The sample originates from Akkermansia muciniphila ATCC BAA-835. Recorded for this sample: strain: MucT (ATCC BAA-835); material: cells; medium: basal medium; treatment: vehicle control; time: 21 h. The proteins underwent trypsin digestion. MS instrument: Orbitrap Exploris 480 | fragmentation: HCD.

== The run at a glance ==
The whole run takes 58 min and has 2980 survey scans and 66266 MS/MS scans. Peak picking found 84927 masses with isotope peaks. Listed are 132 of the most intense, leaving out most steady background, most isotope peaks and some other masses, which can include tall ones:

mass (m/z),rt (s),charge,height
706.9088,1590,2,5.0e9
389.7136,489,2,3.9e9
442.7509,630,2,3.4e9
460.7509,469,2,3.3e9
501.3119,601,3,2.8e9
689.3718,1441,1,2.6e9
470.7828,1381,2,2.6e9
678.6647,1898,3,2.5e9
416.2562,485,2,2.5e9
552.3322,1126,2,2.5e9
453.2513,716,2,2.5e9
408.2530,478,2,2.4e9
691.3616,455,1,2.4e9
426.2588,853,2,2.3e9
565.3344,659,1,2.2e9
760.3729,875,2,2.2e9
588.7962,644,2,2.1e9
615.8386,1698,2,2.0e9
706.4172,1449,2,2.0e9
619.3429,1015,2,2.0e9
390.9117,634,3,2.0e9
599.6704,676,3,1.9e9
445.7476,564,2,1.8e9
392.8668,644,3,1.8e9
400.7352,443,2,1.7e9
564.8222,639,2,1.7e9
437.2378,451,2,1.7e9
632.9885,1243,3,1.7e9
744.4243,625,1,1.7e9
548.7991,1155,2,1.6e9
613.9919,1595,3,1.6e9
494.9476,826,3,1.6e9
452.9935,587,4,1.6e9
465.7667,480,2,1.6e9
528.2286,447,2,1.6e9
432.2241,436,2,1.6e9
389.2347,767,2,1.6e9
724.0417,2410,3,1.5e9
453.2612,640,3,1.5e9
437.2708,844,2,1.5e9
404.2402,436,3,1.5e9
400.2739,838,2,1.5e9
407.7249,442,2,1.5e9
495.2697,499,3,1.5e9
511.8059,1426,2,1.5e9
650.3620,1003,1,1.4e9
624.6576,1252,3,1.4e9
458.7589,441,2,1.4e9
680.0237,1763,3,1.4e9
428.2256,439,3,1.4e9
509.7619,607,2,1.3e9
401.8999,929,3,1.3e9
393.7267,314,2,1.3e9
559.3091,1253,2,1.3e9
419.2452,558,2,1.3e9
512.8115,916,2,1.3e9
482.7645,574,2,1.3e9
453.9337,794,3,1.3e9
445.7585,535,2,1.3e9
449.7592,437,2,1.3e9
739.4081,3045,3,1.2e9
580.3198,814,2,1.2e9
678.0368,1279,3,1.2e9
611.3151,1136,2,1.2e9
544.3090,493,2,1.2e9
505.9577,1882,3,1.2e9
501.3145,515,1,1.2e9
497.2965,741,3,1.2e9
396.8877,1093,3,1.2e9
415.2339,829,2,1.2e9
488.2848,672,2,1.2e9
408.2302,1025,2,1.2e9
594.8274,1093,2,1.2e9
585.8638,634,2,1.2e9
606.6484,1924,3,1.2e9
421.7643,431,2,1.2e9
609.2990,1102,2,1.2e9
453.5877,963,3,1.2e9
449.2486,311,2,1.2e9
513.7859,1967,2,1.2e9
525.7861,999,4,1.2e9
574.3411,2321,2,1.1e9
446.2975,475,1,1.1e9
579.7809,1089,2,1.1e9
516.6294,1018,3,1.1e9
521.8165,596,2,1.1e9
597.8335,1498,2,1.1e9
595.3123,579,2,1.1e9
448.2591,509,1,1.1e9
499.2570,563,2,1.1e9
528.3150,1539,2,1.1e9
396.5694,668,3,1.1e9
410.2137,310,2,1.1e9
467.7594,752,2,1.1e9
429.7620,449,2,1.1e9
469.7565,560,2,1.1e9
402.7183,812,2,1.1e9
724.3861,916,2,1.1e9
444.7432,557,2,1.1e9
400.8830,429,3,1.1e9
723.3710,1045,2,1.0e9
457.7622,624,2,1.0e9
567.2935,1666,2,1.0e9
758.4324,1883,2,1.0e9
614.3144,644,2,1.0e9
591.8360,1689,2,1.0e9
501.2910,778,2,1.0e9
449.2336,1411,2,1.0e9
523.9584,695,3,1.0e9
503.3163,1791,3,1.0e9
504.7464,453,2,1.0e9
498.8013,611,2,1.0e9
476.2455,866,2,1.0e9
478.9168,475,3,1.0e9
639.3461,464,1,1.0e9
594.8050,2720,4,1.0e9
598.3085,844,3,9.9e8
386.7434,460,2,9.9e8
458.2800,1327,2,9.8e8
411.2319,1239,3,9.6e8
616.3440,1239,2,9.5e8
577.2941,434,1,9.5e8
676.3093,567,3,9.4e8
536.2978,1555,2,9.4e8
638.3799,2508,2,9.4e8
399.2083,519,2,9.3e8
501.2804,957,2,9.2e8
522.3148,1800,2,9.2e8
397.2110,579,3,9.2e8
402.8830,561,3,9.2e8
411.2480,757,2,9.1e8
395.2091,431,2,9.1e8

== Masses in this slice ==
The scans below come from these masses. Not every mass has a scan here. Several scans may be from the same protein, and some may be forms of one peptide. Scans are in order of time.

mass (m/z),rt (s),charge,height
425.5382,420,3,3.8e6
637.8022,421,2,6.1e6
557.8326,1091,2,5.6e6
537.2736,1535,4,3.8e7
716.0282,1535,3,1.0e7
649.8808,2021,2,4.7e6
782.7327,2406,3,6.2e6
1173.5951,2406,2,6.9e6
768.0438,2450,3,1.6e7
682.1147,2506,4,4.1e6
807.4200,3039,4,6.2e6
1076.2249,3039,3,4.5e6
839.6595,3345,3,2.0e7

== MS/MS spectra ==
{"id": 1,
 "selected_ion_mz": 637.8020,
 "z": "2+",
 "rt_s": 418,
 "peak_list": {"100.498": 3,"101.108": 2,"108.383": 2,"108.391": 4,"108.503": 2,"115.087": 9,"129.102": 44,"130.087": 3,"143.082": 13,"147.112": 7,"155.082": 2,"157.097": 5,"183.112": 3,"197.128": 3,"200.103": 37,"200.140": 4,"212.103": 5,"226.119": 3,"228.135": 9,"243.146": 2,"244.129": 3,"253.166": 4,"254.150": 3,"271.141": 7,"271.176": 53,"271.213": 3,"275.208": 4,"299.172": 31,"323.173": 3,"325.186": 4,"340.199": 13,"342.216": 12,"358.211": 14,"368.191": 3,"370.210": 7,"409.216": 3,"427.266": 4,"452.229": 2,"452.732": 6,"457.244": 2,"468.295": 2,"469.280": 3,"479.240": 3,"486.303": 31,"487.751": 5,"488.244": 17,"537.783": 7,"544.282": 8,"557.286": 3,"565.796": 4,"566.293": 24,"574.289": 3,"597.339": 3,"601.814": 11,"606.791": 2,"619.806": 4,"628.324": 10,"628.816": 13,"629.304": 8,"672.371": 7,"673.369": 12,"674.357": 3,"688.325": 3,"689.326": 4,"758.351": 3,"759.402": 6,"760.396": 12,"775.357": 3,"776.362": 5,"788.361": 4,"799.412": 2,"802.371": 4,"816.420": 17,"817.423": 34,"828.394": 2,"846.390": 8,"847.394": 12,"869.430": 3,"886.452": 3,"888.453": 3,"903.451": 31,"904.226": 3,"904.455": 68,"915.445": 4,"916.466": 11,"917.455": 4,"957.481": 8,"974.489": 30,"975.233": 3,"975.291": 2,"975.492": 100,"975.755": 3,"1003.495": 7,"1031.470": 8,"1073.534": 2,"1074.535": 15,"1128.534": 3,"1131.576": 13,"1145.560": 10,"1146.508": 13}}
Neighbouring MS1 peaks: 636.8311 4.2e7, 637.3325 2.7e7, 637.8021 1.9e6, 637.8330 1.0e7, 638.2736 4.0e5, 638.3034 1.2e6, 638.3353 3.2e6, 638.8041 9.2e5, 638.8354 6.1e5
Sequence: KDGATEEPNGTR [90%]
Peak identities: 544.28 -> y5 | 802.37 -> y7 | 1031.47 -> y10 | 1146.51 -> y11 | 244.13 -> b2 | 226.12 -> b2-H2O | 101.11 -> a1
Further peaks fit a co-eluting peptide: AAGVASGSGEPNKK (2+, m/z 636.83): 143.08 -> b2 | 147.11 -> y1 | 200.10 -> b3 | 275.21 -> y2 | 299.17 -> b4 | 370.21 -> b5 | 486.30 -> y4 | 759.40 -> y7 | 816.42 -> y8 | 903.45 -> y9 | 974.49 -> y10

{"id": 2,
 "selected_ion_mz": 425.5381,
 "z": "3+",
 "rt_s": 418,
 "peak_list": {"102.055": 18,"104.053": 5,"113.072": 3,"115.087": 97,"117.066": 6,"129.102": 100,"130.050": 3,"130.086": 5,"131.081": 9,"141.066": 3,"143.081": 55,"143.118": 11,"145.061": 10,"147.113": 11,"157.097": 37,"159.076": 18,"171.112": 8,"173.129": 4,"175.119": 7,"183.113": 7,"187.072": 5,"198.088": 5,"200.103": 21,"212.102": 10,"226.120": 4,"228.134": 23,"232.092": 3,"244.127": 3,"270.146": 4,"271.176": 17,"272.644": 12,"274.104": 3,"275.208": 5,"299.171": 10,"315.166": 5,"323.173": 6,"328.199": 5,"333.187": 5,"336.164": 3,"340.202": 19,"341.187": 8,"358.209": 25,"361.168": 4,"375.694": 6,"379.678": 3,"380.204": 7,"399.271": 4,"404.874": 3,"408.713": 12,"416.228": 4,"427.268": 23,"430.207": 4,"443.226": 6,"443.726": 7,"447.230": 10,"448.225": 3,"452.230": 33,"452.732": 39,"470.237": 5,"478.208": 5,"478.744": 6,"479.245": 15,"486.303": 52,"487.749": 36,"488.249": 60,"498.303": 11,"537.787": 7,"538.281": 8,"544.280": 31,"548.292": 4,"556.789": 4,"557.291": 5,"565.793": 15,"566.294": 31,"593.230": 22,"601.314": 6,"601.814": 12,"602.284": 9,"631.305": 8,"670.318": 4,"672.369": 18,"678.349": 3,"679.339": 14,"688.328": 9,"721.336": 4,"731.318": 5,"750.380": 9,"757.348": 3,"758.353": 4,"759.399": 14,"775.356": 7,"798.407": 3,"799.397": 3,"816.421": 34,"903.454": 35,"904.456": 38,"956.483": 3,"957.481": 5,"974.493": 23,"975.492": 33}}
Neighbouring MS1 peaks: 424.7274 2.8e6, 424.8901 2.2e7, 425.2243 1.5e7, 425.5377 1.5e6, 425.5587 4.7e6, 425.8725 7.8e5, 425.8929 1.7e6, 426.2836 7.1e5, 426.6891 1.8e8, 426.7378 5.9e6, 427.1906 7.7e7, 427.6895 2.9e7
Sequence: KDGATEEPNGTR [90%]
Peak identities: 175.12 -> y1 | 333.19 -> y3 | 447.23 -> y4 | 544.28 -> y5 | 272.64 -> y5++ | 244.13 -> b2 | 602.28 -> b6 | 731.32 -> b7 | 430.21 -> y4-NH3 | 226.12 -> b2-H2O | 102.06 -> imm E
Further peaks fit a co-eluting peptide: AAGVASGSGEPNKK (3+, m/z 424.89): 143.08 -> b2 | 147.11 -> y1 | 200.10 -> b3 | 275.21 -> y2 | 299.17 -> b4 | 486.30 -> y4 | 672.37 -> y6 | 759.40 -> y7 | 816.42 -> y8 | 903.45 -> y9 | 974.49 -> y10

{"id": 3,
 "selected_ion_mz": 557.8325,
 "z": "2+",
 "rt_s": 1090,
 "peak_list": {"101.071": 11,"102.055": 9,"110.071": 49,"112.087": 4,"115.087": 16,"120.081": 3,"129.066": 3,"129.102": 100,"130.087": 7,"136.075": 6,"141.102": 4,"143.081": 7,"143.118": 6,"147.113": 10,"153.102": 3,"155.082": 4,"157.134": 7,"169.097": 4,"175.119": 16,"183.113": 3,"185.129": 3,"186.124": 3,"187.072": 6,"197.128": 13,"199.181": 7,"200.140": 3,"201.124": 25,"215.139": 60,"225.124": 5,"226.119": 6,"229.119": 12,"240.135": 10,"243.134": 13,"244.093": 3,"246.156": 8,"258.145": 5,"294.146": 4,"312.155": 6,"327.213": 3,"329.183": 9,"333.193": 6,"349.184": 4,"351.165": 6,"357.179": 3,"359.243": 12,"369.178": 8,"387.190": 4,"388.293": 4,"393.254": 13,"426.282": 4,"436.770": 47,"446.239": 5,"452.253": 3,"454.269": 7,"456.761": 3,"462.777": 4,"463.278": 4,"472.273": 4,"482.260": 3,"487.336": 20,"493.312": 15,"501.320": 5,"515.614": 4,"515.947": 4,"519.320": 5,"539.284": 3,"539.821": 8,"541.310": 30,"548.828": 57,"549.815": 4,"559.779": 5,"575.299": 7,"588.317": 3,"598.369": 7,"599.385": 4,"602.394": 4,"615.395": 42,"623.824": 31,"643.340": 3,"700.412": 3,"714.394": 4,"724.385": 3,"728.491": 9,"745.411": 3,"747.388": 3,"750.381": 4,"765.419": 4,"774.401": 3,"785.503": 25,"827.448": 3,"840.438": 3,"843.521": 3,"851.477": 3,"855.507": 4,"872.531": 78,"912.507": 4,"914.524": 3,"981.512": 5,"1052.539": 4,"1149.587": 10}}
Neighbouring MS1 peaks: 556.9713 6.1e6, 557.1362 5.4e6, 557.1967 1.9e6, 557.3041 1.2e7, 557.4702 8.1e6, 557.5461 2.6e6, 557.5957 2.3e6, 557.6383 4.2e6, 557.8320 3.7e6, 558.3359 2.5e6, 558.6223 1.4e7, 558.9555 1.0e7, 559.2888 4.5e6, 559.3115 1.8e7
Sequence: ELSGIQKLAR [99%]
Peak identities: 175.12 -> y1 | 246.16 -> y2 | 359.24 -> y3 | 487.34 -> y4 | 615.40 -> y5 | 785.50 -> y7 | 393.25 -> y7++ | 872.53 -> y8 | 436.77 -> y8++ | 493.31 -> y9++ | 243.13 -> b2 | 387.19 -> b4 | 598.37 -> y5-NH3 | 855.51 -> y8-NH3 | 225.12 -> b2-H2O | 312.16 -> b3-H2O | 369.18 -> b4-H2O | 482.26 -> b5-H2O | 102.06 -> a1 | 215.14 -> a2 | 548.83 -> parent-H2O++ | 157.13 -> LA-CO internal | 183.11 -> LS-H2O internal | 185.13 -> LA internal | 201.12 -> LS internal | 240.14 -> LSG-H2O internal | 258.15 -> LSG internal | 101.07 -> imm Q | 112.09 -> imm R-NH3

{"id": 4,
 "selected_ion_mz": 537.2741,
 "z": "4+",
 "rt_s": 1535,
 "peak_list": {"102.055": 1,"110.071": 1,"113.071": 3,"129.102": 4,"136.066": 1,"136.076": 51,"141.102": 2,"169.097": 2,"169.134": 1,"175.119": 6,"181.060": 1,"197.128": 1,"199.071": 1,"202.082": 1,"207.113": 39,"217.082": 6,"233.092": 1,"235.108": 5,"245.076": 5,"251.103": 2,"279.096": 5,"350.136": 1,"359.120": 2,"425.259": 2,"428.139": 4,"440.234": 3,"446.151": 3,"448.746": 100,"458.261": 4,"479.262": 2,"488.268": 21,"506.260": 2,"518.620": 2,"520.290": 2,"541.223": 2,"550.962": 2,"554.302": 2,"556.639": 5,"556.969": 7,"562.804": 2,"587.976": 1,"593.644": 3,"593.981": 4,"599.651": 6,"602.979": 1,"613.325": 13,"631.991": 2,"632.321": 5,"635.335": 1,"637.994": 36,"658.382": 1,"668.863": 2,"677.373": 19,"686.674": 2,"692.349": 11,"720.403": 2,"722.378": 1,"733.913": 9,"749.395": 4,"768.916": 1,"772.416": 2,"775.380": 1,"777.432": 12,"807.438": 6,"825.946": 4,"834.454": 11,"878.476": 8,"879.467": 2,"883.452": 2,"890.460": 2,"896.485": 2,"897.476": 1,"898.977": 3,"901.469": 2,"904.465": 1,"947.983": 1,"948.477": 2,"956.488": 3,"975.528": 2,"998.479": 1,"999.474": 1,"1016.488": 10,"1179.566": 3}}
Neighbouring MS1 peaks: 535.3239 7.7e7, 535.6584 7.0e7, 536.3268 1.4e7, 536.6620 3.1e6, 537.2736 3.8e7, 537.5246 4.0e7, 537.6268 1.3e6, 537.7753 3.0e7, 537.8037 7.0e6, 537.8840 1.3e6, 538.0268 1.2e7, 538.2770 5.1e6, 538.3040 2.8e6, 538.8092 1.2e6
Sequence: AYDENSIKTLDWREHIR [99%]
Peak identities: 175.12 -> y1 | 425.26 -> y3 | 554.30 -> y4 | 896.49 -> y6 | 448.75 -> y6++ | 506.26 -> y7++ | 562.80 -> y8++ | 613.33 -> y9++ | 677.37 -> y10++ | 733.91 -> y11++ | 777.43 -> y12++ | 518.62 -> y12+++ | 834.45 -> y13++ | 556.64 -> y13+++ | 898.98 -> y14++ | 599.65 -> y14+++ | 956.49 -> y15++ | 637.99 -> y15+++ | 692.35 -> y16+++ | 235.11 -> b2 | 350.14 -> b3 | 878.48 -> y6-H2O | 440.23 -> y6-NH3++ | 668.86 -> y10-NH3++ | 768.92 -> y12-NH3++ | 825.95 -> y13-NH3++ | 890.46 -> y14-NH3++ | 947.98 -> y15-NH3++ | 207.11 -> a2 | 202.08 -> NS internal | 217.08 -> DE-CO internal | 245.08 -> DE internal | 251.10 -> YD-CO internal | 279.10 -> YD internal | 359.12 -> DEN internal | 446.15 -> DENS internal | 458.26 -> KTLD internal | 102.06 -> imm E | 110.07 -> imm H | 136.08 -> imm Y | 556.97 -> y13+++ iso1 | 948.48 -> y15-NH3++ iso1
Further peaks fit a co-eluting peptide: VPASSLLMTR (2+, m/z 537.80): 197.13 -> b2 | 520.29 -> y4 | 720.40 -> y6 | 807.44 -> y7 | 975.53 -> y9

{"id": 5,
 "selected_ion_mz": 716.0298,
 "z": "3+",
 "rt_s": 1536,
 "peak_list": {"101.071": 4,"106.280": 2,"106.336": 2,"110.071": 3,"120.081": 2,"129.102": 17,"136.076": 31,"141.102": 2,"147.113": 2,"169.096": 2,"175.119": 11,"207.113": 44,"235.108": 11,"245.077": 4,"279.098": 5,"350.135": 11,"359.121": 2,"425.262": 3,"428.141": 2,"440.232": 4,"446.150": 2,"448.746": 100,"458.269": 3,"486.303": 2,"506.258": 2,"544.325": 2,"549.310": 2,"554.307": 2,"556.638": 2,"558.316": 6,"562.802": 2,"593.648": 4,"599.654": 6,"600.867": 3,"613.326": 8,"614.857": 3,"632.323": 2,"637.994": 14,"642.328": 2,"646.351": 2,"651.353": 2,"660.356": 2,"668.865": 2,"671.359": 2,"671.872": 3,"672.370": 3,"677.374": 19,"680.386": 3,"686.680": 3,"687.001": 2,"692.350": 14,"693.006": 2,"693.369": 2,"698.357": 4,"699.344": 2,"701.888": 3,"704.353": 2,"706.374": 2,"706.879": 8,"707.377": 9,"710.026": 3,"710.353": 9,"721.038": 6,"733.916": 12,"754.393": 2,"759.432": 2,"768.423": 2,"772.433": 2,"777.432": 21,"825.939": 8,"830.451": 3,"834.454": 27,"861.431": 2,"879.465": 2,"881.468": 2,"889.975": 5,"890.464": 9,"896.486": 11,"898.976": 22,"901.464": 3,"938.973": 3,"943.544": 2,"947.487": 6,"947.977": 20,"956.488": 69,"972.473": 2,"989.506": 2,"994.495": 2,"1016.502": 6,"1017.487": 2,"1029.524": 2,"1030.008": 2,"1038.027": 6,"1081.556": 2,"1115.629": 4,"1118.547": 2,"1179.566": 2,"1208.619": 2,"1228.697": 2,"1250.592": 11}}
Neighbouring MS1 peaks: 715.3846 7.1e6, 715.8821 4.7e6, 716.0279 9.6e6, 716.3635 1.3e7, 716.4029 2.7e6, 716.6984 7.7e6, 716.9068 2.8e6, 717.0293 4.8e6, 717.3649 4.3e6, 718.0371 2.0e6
Same neutral mass as scan 4, at another charge and at about the same time. The peaks in common include scan 4's y11++, y12++, y13++, y14++, y14+++, y15++, y15+++ and y16+++.
Sequence: AYDENSIKTLDWREHIR [99%]
Peak identities: 175.12 -> y1 | 425.26 -> y3 | 554.31 -> y4 | 896.49 -> y6 | 448.75 -> y6++ | 506.26 -> y7++ | 562.80 -> y8++ | 613.33 -> y9++ | 677.37 -> y10++ | 733.92 -> y11++ | 777.43 -> y12++ | 834.45 -> y13++ | 898.98 -> y14++ | 599.65 -> y14+++ | 956.49 -> y15++ | 637.99 -> y15+++ | 1038.03 -> y16++ | 692.35 -> y16+++ | 235.11 -> b2 | 350.14 -> b3 | 1250.59 -> b11 | 879.47 -> y6-NH3 | 440.23 -> y6-NH3++ | 994.50 -> y7-NH3 | 1208.62 -> y9-NH3 | 668.87 -> y10-NH3++ | 768.42 -> y12-H2O++ | 825.94 -> y13-NH3++ | 889.98 -> y14-H2O++ | 890.46 -> y14-NH3++ | 947.49 -> y15-H2O++ | 947.98 -> y15-NH3++ | 1118.55 -> b10-NH3 | 207.11 -> a2 | 710.03 -> parent-H2O+++ | 710.35 -> parent-NH3+++ | 245.08 -> DE internal | 279.10 -> YD internal | 359.12 -> DEN internal | 446.15 -> DENS internal | 110.07 -> imm H | 136.08 -> imm Y

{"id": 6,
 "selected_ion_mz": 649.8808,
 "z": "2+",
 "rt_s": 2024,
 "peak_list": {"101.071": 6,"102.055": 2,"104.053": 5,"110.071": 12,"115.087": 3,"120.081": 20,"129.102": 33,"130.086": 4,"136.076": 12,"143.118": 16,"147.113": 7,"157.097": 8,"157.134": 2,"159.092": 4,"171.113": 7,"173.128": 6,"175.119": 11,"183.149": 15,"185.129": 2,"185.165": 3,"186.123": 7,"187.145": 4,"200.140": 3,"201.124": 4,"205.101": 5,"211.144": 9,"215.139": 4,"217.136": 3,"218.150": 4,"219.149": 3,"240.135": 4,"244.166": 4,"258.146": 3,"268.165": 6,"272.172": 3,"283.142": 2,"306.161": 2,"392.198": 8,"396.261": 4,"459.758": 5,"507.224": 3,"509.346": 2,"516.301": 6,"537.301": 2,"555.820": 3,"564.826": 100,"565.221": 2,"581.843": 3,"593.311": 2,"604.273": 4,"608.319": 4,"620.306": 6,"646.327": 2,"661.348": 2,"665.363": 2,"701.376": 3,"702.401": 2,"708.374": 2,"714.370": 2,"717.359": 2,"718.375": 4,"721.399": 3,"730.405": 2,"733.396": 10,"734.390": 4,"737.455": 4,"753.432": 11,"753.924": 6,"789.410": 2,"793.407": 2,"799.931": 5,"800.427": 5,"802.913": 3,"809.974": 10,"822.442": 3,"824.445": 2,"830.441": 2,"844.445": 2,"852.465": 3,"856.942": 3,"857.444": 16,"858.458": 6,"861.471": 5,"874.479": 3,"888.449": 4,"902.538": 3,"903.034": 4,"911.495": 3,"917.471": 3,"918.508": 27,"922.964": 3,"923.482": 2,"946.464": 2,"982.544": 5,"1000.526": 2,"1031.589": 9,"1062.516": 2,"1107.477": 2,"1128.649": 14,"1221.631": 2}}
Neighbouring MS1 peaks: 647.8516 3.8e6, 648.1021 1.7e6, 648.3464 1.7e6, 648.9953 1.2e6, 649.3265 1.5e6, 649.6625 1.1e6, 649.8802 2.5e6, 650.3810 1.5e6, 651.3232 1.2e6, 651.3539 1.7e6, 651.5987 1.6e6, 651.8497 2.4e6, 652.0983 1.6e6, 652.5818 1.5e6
Sequence: GIPLGKLLDCAAK [99%]
Peak identities: 147.11 -> y1 | 218.15 -> y2 | 392.20 -> y4 | 507.22 -> y5 | 620.31 -> y6 | 733.40 -> y7 | 918.51 -> y9 | 459.76 -> y9++ | 1031.59 -> y10 | 516.30 -> y10++ | 1128.65 -> y11 | 564.83 -> y11++ | 171.11 -> b2 | 268.17 -> b3 | 129.10 -> y1-H2O | 130.09 -> y1-NH3 | 200.14 -> y2-H2O | 201.12 -> y2-NH3 | 555.82 -> y11-H2O++ | 143.12 -> a2 | 396.26 -> PLGK internal | 509.35 -> PLGKL internal

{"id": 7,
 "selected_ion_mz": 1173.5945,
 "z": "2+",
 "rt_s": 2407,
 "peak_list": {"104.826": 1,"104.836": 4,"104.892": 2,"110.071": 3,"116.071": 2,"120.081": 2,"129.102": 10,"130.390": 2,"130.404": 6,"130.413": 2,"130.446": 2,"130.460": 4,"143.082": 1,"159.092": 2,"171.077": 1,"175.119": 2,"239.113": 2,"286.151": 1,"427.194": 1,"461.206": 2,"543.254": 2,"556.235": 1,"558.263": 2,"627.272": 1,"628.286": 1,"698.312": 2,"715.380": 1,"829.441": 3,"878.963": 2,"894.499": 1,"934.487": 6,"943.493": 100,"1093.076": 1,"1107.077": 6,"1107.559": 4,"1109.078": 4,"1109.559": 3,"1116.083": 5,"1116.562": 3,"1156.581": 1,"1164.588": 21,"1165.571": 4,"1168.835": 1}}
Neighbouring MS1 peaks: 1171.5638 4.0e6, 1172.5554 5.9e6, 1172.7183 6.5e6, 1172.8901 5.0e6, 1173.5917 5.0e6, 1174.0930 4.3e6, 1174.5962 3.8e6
Sequence: ERQEYILNNLRVELDPVMD [90%]
Peak identities: 461.21 -> y4 | 1109.08 -> y18++ | 286.15 -> b2 | 543.25 -> b4 | 715.38 -> b11++ | 829.44 -> b13++ | 943.49 -> b15++ | 1107.08 -> b18++ | 934.49 -> b15-H2O++ | 1164.59 -> parent-H2O++

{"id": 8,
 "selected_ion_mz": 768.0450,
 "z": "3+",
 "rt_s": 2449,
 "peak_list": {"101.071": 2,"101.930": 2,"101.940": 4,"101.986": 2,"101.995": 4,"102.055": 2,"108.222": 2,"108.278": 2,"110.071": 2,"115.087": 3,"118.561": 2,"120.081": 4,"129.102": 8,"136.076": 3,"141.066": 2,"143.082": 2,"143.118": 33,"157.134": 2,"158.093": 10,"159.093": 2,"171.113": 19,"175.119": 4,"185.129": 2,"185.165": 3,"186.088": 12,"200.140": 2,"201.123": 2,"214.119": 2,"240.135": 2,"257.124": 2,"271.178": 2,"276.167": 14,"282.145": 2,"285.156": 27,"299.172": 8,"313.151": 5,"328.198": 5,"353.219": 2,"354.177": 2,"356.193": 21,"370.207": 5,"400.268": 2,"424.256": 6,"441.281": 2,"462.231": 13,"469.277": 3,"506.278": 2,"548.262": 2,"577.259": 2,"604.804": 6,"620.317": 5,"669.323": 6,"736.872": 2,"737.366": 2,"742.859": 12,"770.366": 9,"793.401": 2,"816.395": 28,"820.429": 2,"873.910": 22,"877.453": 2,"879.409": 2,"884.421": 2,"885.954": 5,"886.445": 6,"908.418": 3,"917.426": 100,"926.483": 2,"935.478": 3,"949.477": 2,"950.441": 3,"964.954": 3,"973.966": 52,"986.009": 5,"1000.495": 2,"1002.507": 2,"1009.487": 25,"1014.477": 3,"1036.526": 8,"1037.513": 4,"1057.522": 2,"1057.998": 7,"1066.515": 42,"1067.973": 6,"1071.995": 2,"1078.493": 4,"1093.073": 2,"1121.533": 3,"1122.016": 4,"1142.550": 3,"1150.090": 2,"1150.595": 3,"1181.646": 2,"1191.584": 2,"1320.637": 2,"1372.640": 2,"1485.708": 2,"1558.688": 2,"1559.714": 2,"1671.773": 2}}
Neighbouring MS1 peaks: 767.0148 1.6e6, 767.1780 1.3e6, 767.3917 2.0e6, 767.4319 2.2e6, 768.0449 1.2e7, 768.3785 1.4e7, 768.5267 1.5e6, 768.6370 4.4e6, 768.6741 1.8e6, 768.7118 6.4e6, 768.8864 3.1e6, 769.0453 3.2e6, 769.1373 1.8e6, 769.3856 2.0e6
Sequence: AVNALSDFFEIQAYRDGETR [99%]
Peak identities: 175.12 -> y1 | 276.17 -> y2 | 462.23 -> y4 | 577.26 -> y5 | 548.26 -> y9++ | 604.80 -> y10++ | 669.32 -> y11++ | 742.86 -> y12++ | 816.40 -> y13++ | 873.91 -> y14++ | 917.43 -> y15++ | 973.97 -> y16++ | 1009.49 -> y17++ | 1066.52 -> y18++ | 171.11 -> b2 | 285.16 -> b3 | 356.19 -> b4 | 469.28 -> b5 | 158.09 -> y1-NH3 | 950.44 -> y8-NH3 | 1078.49 -> y9-NH3 | 1191.58 -> y10-NH3 | 908.42 -> y15-H2O++ | 964.95 -> y16-H2O++ | 1058.00 -> y18-NH3++ | 143.12 -> a2 | 328.20 -> a4 | 441.28 -> a5 | 157.13 -> AL-CO internal | 185.13 -> AL internal | 186.09 -> NA internal | 201.12 -> LS internal | 214.12 -> VN internal | 299.17 -> NAL internal | 101.07 -> imm Q | 102.06 -> imm E | 120.08 -> imm F | 136.08 -> imm Y
Further peaks fit a co-eluting peptide: AANCLNNANITTVGQLAMKSESEMLKYR (4+, m/z 768.39): 143.08 -> b2 | 257.12 -> b3 | 926.48 -> y7 | 1142.55 -> y9 | 1485.71 -> b15

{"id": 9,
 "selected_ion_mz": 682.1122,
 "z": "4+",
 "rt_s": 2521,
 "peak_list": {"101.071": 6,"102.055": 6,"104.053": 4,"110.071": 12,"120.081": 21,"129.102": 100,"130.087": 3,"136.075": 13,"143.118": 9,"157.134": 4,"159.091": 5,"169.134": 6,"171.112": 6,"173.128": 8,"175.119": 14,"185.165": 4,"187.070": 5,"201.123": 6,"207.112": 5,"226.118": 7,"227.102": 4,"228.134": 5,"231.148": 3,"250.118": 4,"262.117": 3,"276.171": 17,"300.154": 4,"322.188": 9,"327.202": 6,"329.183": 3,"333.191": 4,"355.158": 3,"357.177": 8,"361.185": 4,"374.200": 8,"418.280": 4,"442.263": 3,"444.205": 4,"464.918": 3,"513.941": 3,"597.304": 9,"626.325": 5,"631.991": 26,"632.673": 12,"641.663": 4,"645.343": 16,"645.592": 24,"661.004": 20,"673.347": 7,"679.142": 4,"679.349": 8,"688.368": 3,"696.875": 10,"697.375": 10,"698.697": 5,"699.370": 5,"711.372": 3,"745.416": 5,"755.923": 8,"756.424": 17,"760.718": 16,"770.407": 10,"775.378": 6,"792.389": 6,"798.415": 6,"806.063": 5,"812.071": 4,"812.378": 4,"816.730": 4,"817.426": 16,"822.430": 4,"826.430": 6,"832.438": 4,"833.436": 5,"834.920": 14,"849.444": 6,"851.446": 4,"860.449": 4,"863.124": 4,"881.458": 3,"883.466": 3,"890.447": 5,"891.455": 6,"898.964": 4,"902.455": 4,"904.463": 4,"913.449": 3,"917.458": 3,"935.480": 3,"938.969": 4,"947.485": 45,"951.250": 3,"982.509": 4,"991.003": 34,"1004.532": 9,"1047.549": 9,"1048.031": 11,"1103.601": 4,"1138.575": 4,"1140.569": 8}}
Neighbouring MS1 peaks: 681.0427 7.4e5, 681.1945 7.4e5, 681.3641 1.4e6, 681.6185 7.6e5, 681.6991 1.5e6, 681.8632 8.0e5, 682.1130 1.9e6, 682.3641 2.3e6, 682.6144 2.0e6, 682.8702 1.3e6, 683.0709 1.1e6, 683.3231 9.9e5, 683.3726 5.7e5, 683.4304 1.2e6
Sequence: FKGLGEISPQEFKAFIGEGMRLDR [99%]
Peak identities: 175.12 -> y1 | 374.20 -> y6++ | 597.30 -> y10++ | 696.88 -> y12++ | 464.92 -> y12+++ | 770.41 -> y13++ | 513.94 -> y13+++ | 834.92 -> y14++ | 898.96 -> y15++ | 947.49 -> y16++ | 631.99 -> y16+++ | 991.00 -> y17++ | 661.00 -> y17+++ | 1047.55 -> y18++ | 698.70 -> y18+++ | 1140.57 -> y20++ | 760.72 -> y20+++ | 798.42 -> y21+++ | 817.43 -> y22+++ | 645.34 -> y23++++ | 276.17 -> b2 | 333.19 -> b3 | 745.42 -> b7 | 679.35 -> b19+++ | 673.35 -> y5-NH3 | 688.37 -> y12-NH3++ | 890.45 -> y15-NH3++ | 938.97 -> y16-NH3++ | 143.12 -> GL-CO internal | 171.11 -> GL internal | 173.13 -> IS-CO internal | 187.07 -> GE internal | 201.12 -> IS internal | 226.12 -> PQ internal | 228.13 -> GLG internal | 300.15 -> LGE internal | 355.16 -> PQE internal | 357.18 -> GLGE internal | 101.07 -> imm Q | 102.06 -> imm E | 104.05 -> imm M | 120.08 -> imm F | 645.59 -> y23++++ iso1 | 697.38 -> y12++ iso1

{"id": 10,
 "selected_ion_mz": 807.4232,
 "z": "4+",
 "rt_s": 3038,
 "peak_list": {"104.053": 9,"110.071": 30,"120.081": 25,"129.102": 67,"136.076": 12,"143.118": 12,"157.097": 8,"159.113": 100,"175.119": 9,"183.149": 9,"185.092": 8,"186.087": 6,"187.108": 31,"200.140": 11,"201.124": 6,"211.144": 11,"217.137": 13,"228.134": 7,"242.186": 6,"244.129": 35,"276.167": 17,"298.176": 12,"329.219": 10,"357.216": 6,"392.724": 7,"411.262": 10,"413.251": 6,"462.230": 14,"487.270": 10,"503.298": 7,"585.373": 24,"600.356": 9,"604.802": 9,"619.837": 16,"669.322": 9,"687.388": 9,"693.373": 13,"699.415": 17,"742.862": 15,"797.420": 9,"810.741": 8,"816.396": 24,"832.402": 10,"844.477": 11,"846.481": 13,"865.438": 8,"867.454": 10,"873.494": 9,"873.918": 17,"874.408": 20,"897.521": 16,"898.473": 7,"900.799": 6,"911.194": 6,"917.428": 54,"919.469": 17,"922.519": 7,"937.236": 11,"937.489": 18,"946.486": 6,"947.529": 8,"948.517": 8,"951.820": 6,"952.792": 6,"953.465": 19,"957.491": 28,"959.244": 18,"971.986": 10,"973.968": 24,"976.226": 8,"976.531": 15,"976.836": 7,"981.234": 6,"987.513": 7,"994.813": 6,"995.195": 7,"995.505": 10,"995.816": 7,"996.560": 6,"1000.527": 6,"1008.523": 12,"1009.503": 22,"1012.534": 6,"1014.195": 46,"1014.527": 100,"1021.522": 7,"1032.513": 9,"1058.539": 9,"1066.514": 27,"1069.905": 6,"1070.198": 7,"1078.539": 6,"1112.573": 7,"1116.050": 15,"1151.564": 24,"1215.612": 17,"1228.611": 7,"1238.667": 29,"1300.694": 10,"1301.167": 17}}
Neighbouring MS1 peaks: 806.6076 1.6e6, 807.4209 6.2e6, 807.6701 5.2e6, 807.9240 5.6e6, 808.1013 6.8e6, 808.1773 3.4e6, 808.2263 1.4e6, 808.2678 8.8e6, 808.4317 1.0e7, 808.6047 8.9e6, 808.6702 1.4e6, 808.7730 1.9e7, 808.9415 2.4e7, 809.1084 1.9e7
Compared with scan 8, the neutral mass is about 924.55 Da heavier. Recurring here: that scan's y11++, y12++, y13++, y14++, y15++, y16++, y17++ and y18++.
Sequence: SVGLNGVGIKAVNALSDFFEIQAYRDGETR [99%]
Peak identities: 175.12 -> y1 | 276.17 -> y2 | 462.23 -> y4 | 604.80 -> y10++ | 669.32 -> y11++ | 742.86 -> y12++ | 816.40 -> y13++ | 873.92 -> y14++ | 917.43 -> y15++ | 973.97 -> y16++ | 1009.50 -> y17++ | 1066.51 -> y18++ | 1116.05 -> y19++ | 1151.56 -> y20++ | 1215.61 -> y21++ | 810.74 -> y21+++ | 867.45 -> y23+++ | 919.47 -> y25+++ | 957.49 -> y26+++ | 995.20 -> y27+++ | 1014.20 -> y28+++ | 187.11 -> b2 | 244.13 -> b3 | 357.22 -> b4 | 1238.67 -> b24-H2O++ | 159.11 -> a2 | 329.22 -> a4 | 129.10 -> VG-CO internal | 157.10 -> VG internal | 186.09 -> NA internal | 200.14 -> KA internal | 201.12 -> LS internal | 228.13 -> LN internal | 242.19 -> IK internal | 413.25 -> KAVN internal | 120.08 -> imm F | 136.08 -> imm Y | 1014.53 -> y28+++ iso1

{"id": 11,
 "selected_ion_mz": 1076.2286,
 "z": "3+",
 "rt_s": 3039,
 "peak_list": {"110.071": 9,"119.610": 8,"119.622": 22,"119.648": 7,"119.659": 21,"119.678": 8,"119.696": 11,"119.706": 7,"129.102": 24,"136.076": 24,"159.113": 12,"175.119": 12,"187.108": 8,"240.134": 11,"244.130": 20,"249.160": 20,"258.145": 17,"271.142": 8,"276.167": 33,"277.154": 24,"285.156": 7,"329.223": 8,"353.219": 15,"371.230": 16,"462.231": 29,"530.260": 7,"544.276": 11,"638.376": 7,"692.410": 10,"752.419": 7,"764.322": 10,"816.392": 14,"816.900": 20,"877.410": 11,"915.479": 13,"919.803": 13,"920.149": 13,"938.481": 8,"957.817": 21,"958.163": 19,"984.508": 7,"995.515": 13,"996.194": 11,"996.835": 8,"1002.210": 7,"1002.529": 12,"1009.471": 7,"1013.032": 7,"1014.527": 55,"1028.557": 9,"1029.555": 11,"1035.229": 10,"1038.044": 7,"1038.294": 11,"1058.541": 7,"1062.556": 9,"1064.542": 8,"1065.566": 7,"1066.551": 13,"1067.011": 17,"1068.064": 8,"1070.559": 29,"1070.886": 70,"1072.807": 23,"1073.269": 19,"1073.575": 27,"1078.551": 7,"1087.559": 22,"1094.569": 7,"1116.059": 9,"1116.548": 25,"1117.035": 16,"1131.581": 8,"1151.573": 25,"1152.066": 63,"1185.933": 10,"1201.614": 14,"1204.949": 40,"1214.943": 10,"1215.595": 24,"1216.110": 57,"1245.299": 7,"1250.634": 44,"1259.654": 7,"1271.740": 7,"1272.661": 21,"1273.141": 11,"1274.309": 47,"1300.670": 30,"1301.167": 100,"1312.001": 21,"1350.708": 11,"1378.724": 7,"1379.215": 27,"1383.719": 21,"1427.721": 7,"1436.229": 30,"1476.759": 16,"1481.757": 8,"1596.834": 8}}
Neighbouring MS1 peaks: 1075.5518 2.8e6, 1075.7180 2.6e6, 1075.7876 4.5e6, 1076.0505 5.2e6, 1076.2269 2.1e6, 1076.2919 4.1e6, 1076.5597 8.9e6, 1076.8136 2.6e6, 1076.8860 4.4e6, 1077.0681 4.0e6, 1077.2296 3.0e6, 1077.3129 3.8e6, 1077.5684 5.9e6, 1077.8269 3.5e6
Same neutral mass as scan 10, at another charge and at about the same time. Shared peaks include scan 10's b3, y1, y2, y4, y13++, y19++, y20++ and y21++.
Sequence: SVGLNGVGIKAVNALSDFFEIQAYRDGETR [90%]
Peak identities: 175.12 -> y1 | 276.17 -> y2 | 462.23 -> y4 | 816.39 -> y13++ | 1009.47 -> y17++ | 1116.06 -> y19++ | 1151.57 -> y20++ | 1215.60 -> y21++ | 1300.67 -> y23++ | 1378.72 -> y25++ | 187.11 -> b2 | 244.13 -> b3 | 159.11 -> a2 | 1070.56 -> parent-NH3+++ | 136.08 -> imm Y | 816.90 -> y13++ iso1 | 1070.89 -> parent-NH3+++ iso1 | 1152.07 -> y20++ iso1

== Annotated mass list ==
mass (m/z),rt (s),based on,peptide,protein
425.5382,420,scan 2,KDGATEEPNGTR,DNA topoisomerase (ATP-hydrolyzing) (B2URD4)
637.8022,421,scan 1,KDGATEEPNGTR,DNA topoisomerase (ATP-hydrolyzing) (B2URD4)
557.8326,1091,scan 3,ELSGIQKLAR,DNA topoisomerase (ATP-hydrolyzing) (B2URD4)
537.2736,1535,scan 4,AYDENSIKTLDWREHIR,DNA topoisomerase (ATP-hydrolyzing) (B2URD4)
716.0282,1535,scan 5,AYDENSIKTLDWREHIR,DNA topoisomerase (ATP-hydrolyzing) (B2URD4)
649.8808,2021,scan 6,GIPLGKLLDCAAK,DNA topoisomerase (ATP-hydrolyzing) (B2URD4)
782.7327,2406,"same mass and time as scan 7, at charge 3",ERQEYILNNLRVELDPVMD,DNA topoisomerase (ATP-hydrolyzing) (B2URD4)
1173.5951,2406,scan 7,ERQEYILNNLRVELDPVMD,DNA topoisomerase (ATP-hydrolyzing) (B2URD4)
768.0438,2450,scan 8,AVNALSDFFEIQAYRDGETR,DNA topoisomerase (ATP-hydrolyzing) (B2URD4)
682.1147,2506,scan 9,FKGLGEISPQEFKAFIGEGMRLDR,DNA topoisomerase (ATP-hydrolyzing) (B2URD4)
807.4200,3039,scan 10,SVGLNGVGIKAVNALSDFFEIQAYRDGETR,DNA topoisomerase (ATP-hydrolyzing) (B2URD4)
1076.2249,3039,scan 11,SVGLNGVGIKAVNALSDFFEIQAYRDGETR,DNA topoisomerase (ATP-hydrolyzing) (B2URD4)
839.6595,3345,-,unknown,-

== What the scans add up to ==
- Scans 1, 2, 3, 4, 5, 6, 7, 8, 9, 10 and 11: 8 peptides of DNA topoisomerase (ATP-hydrolyzing) (Amuc_1194, B2URD4). These scans cover residues 2-18, 79-91, 106-135, 150-161, 365-374, 549-572 and 595-613 of its 613 residues.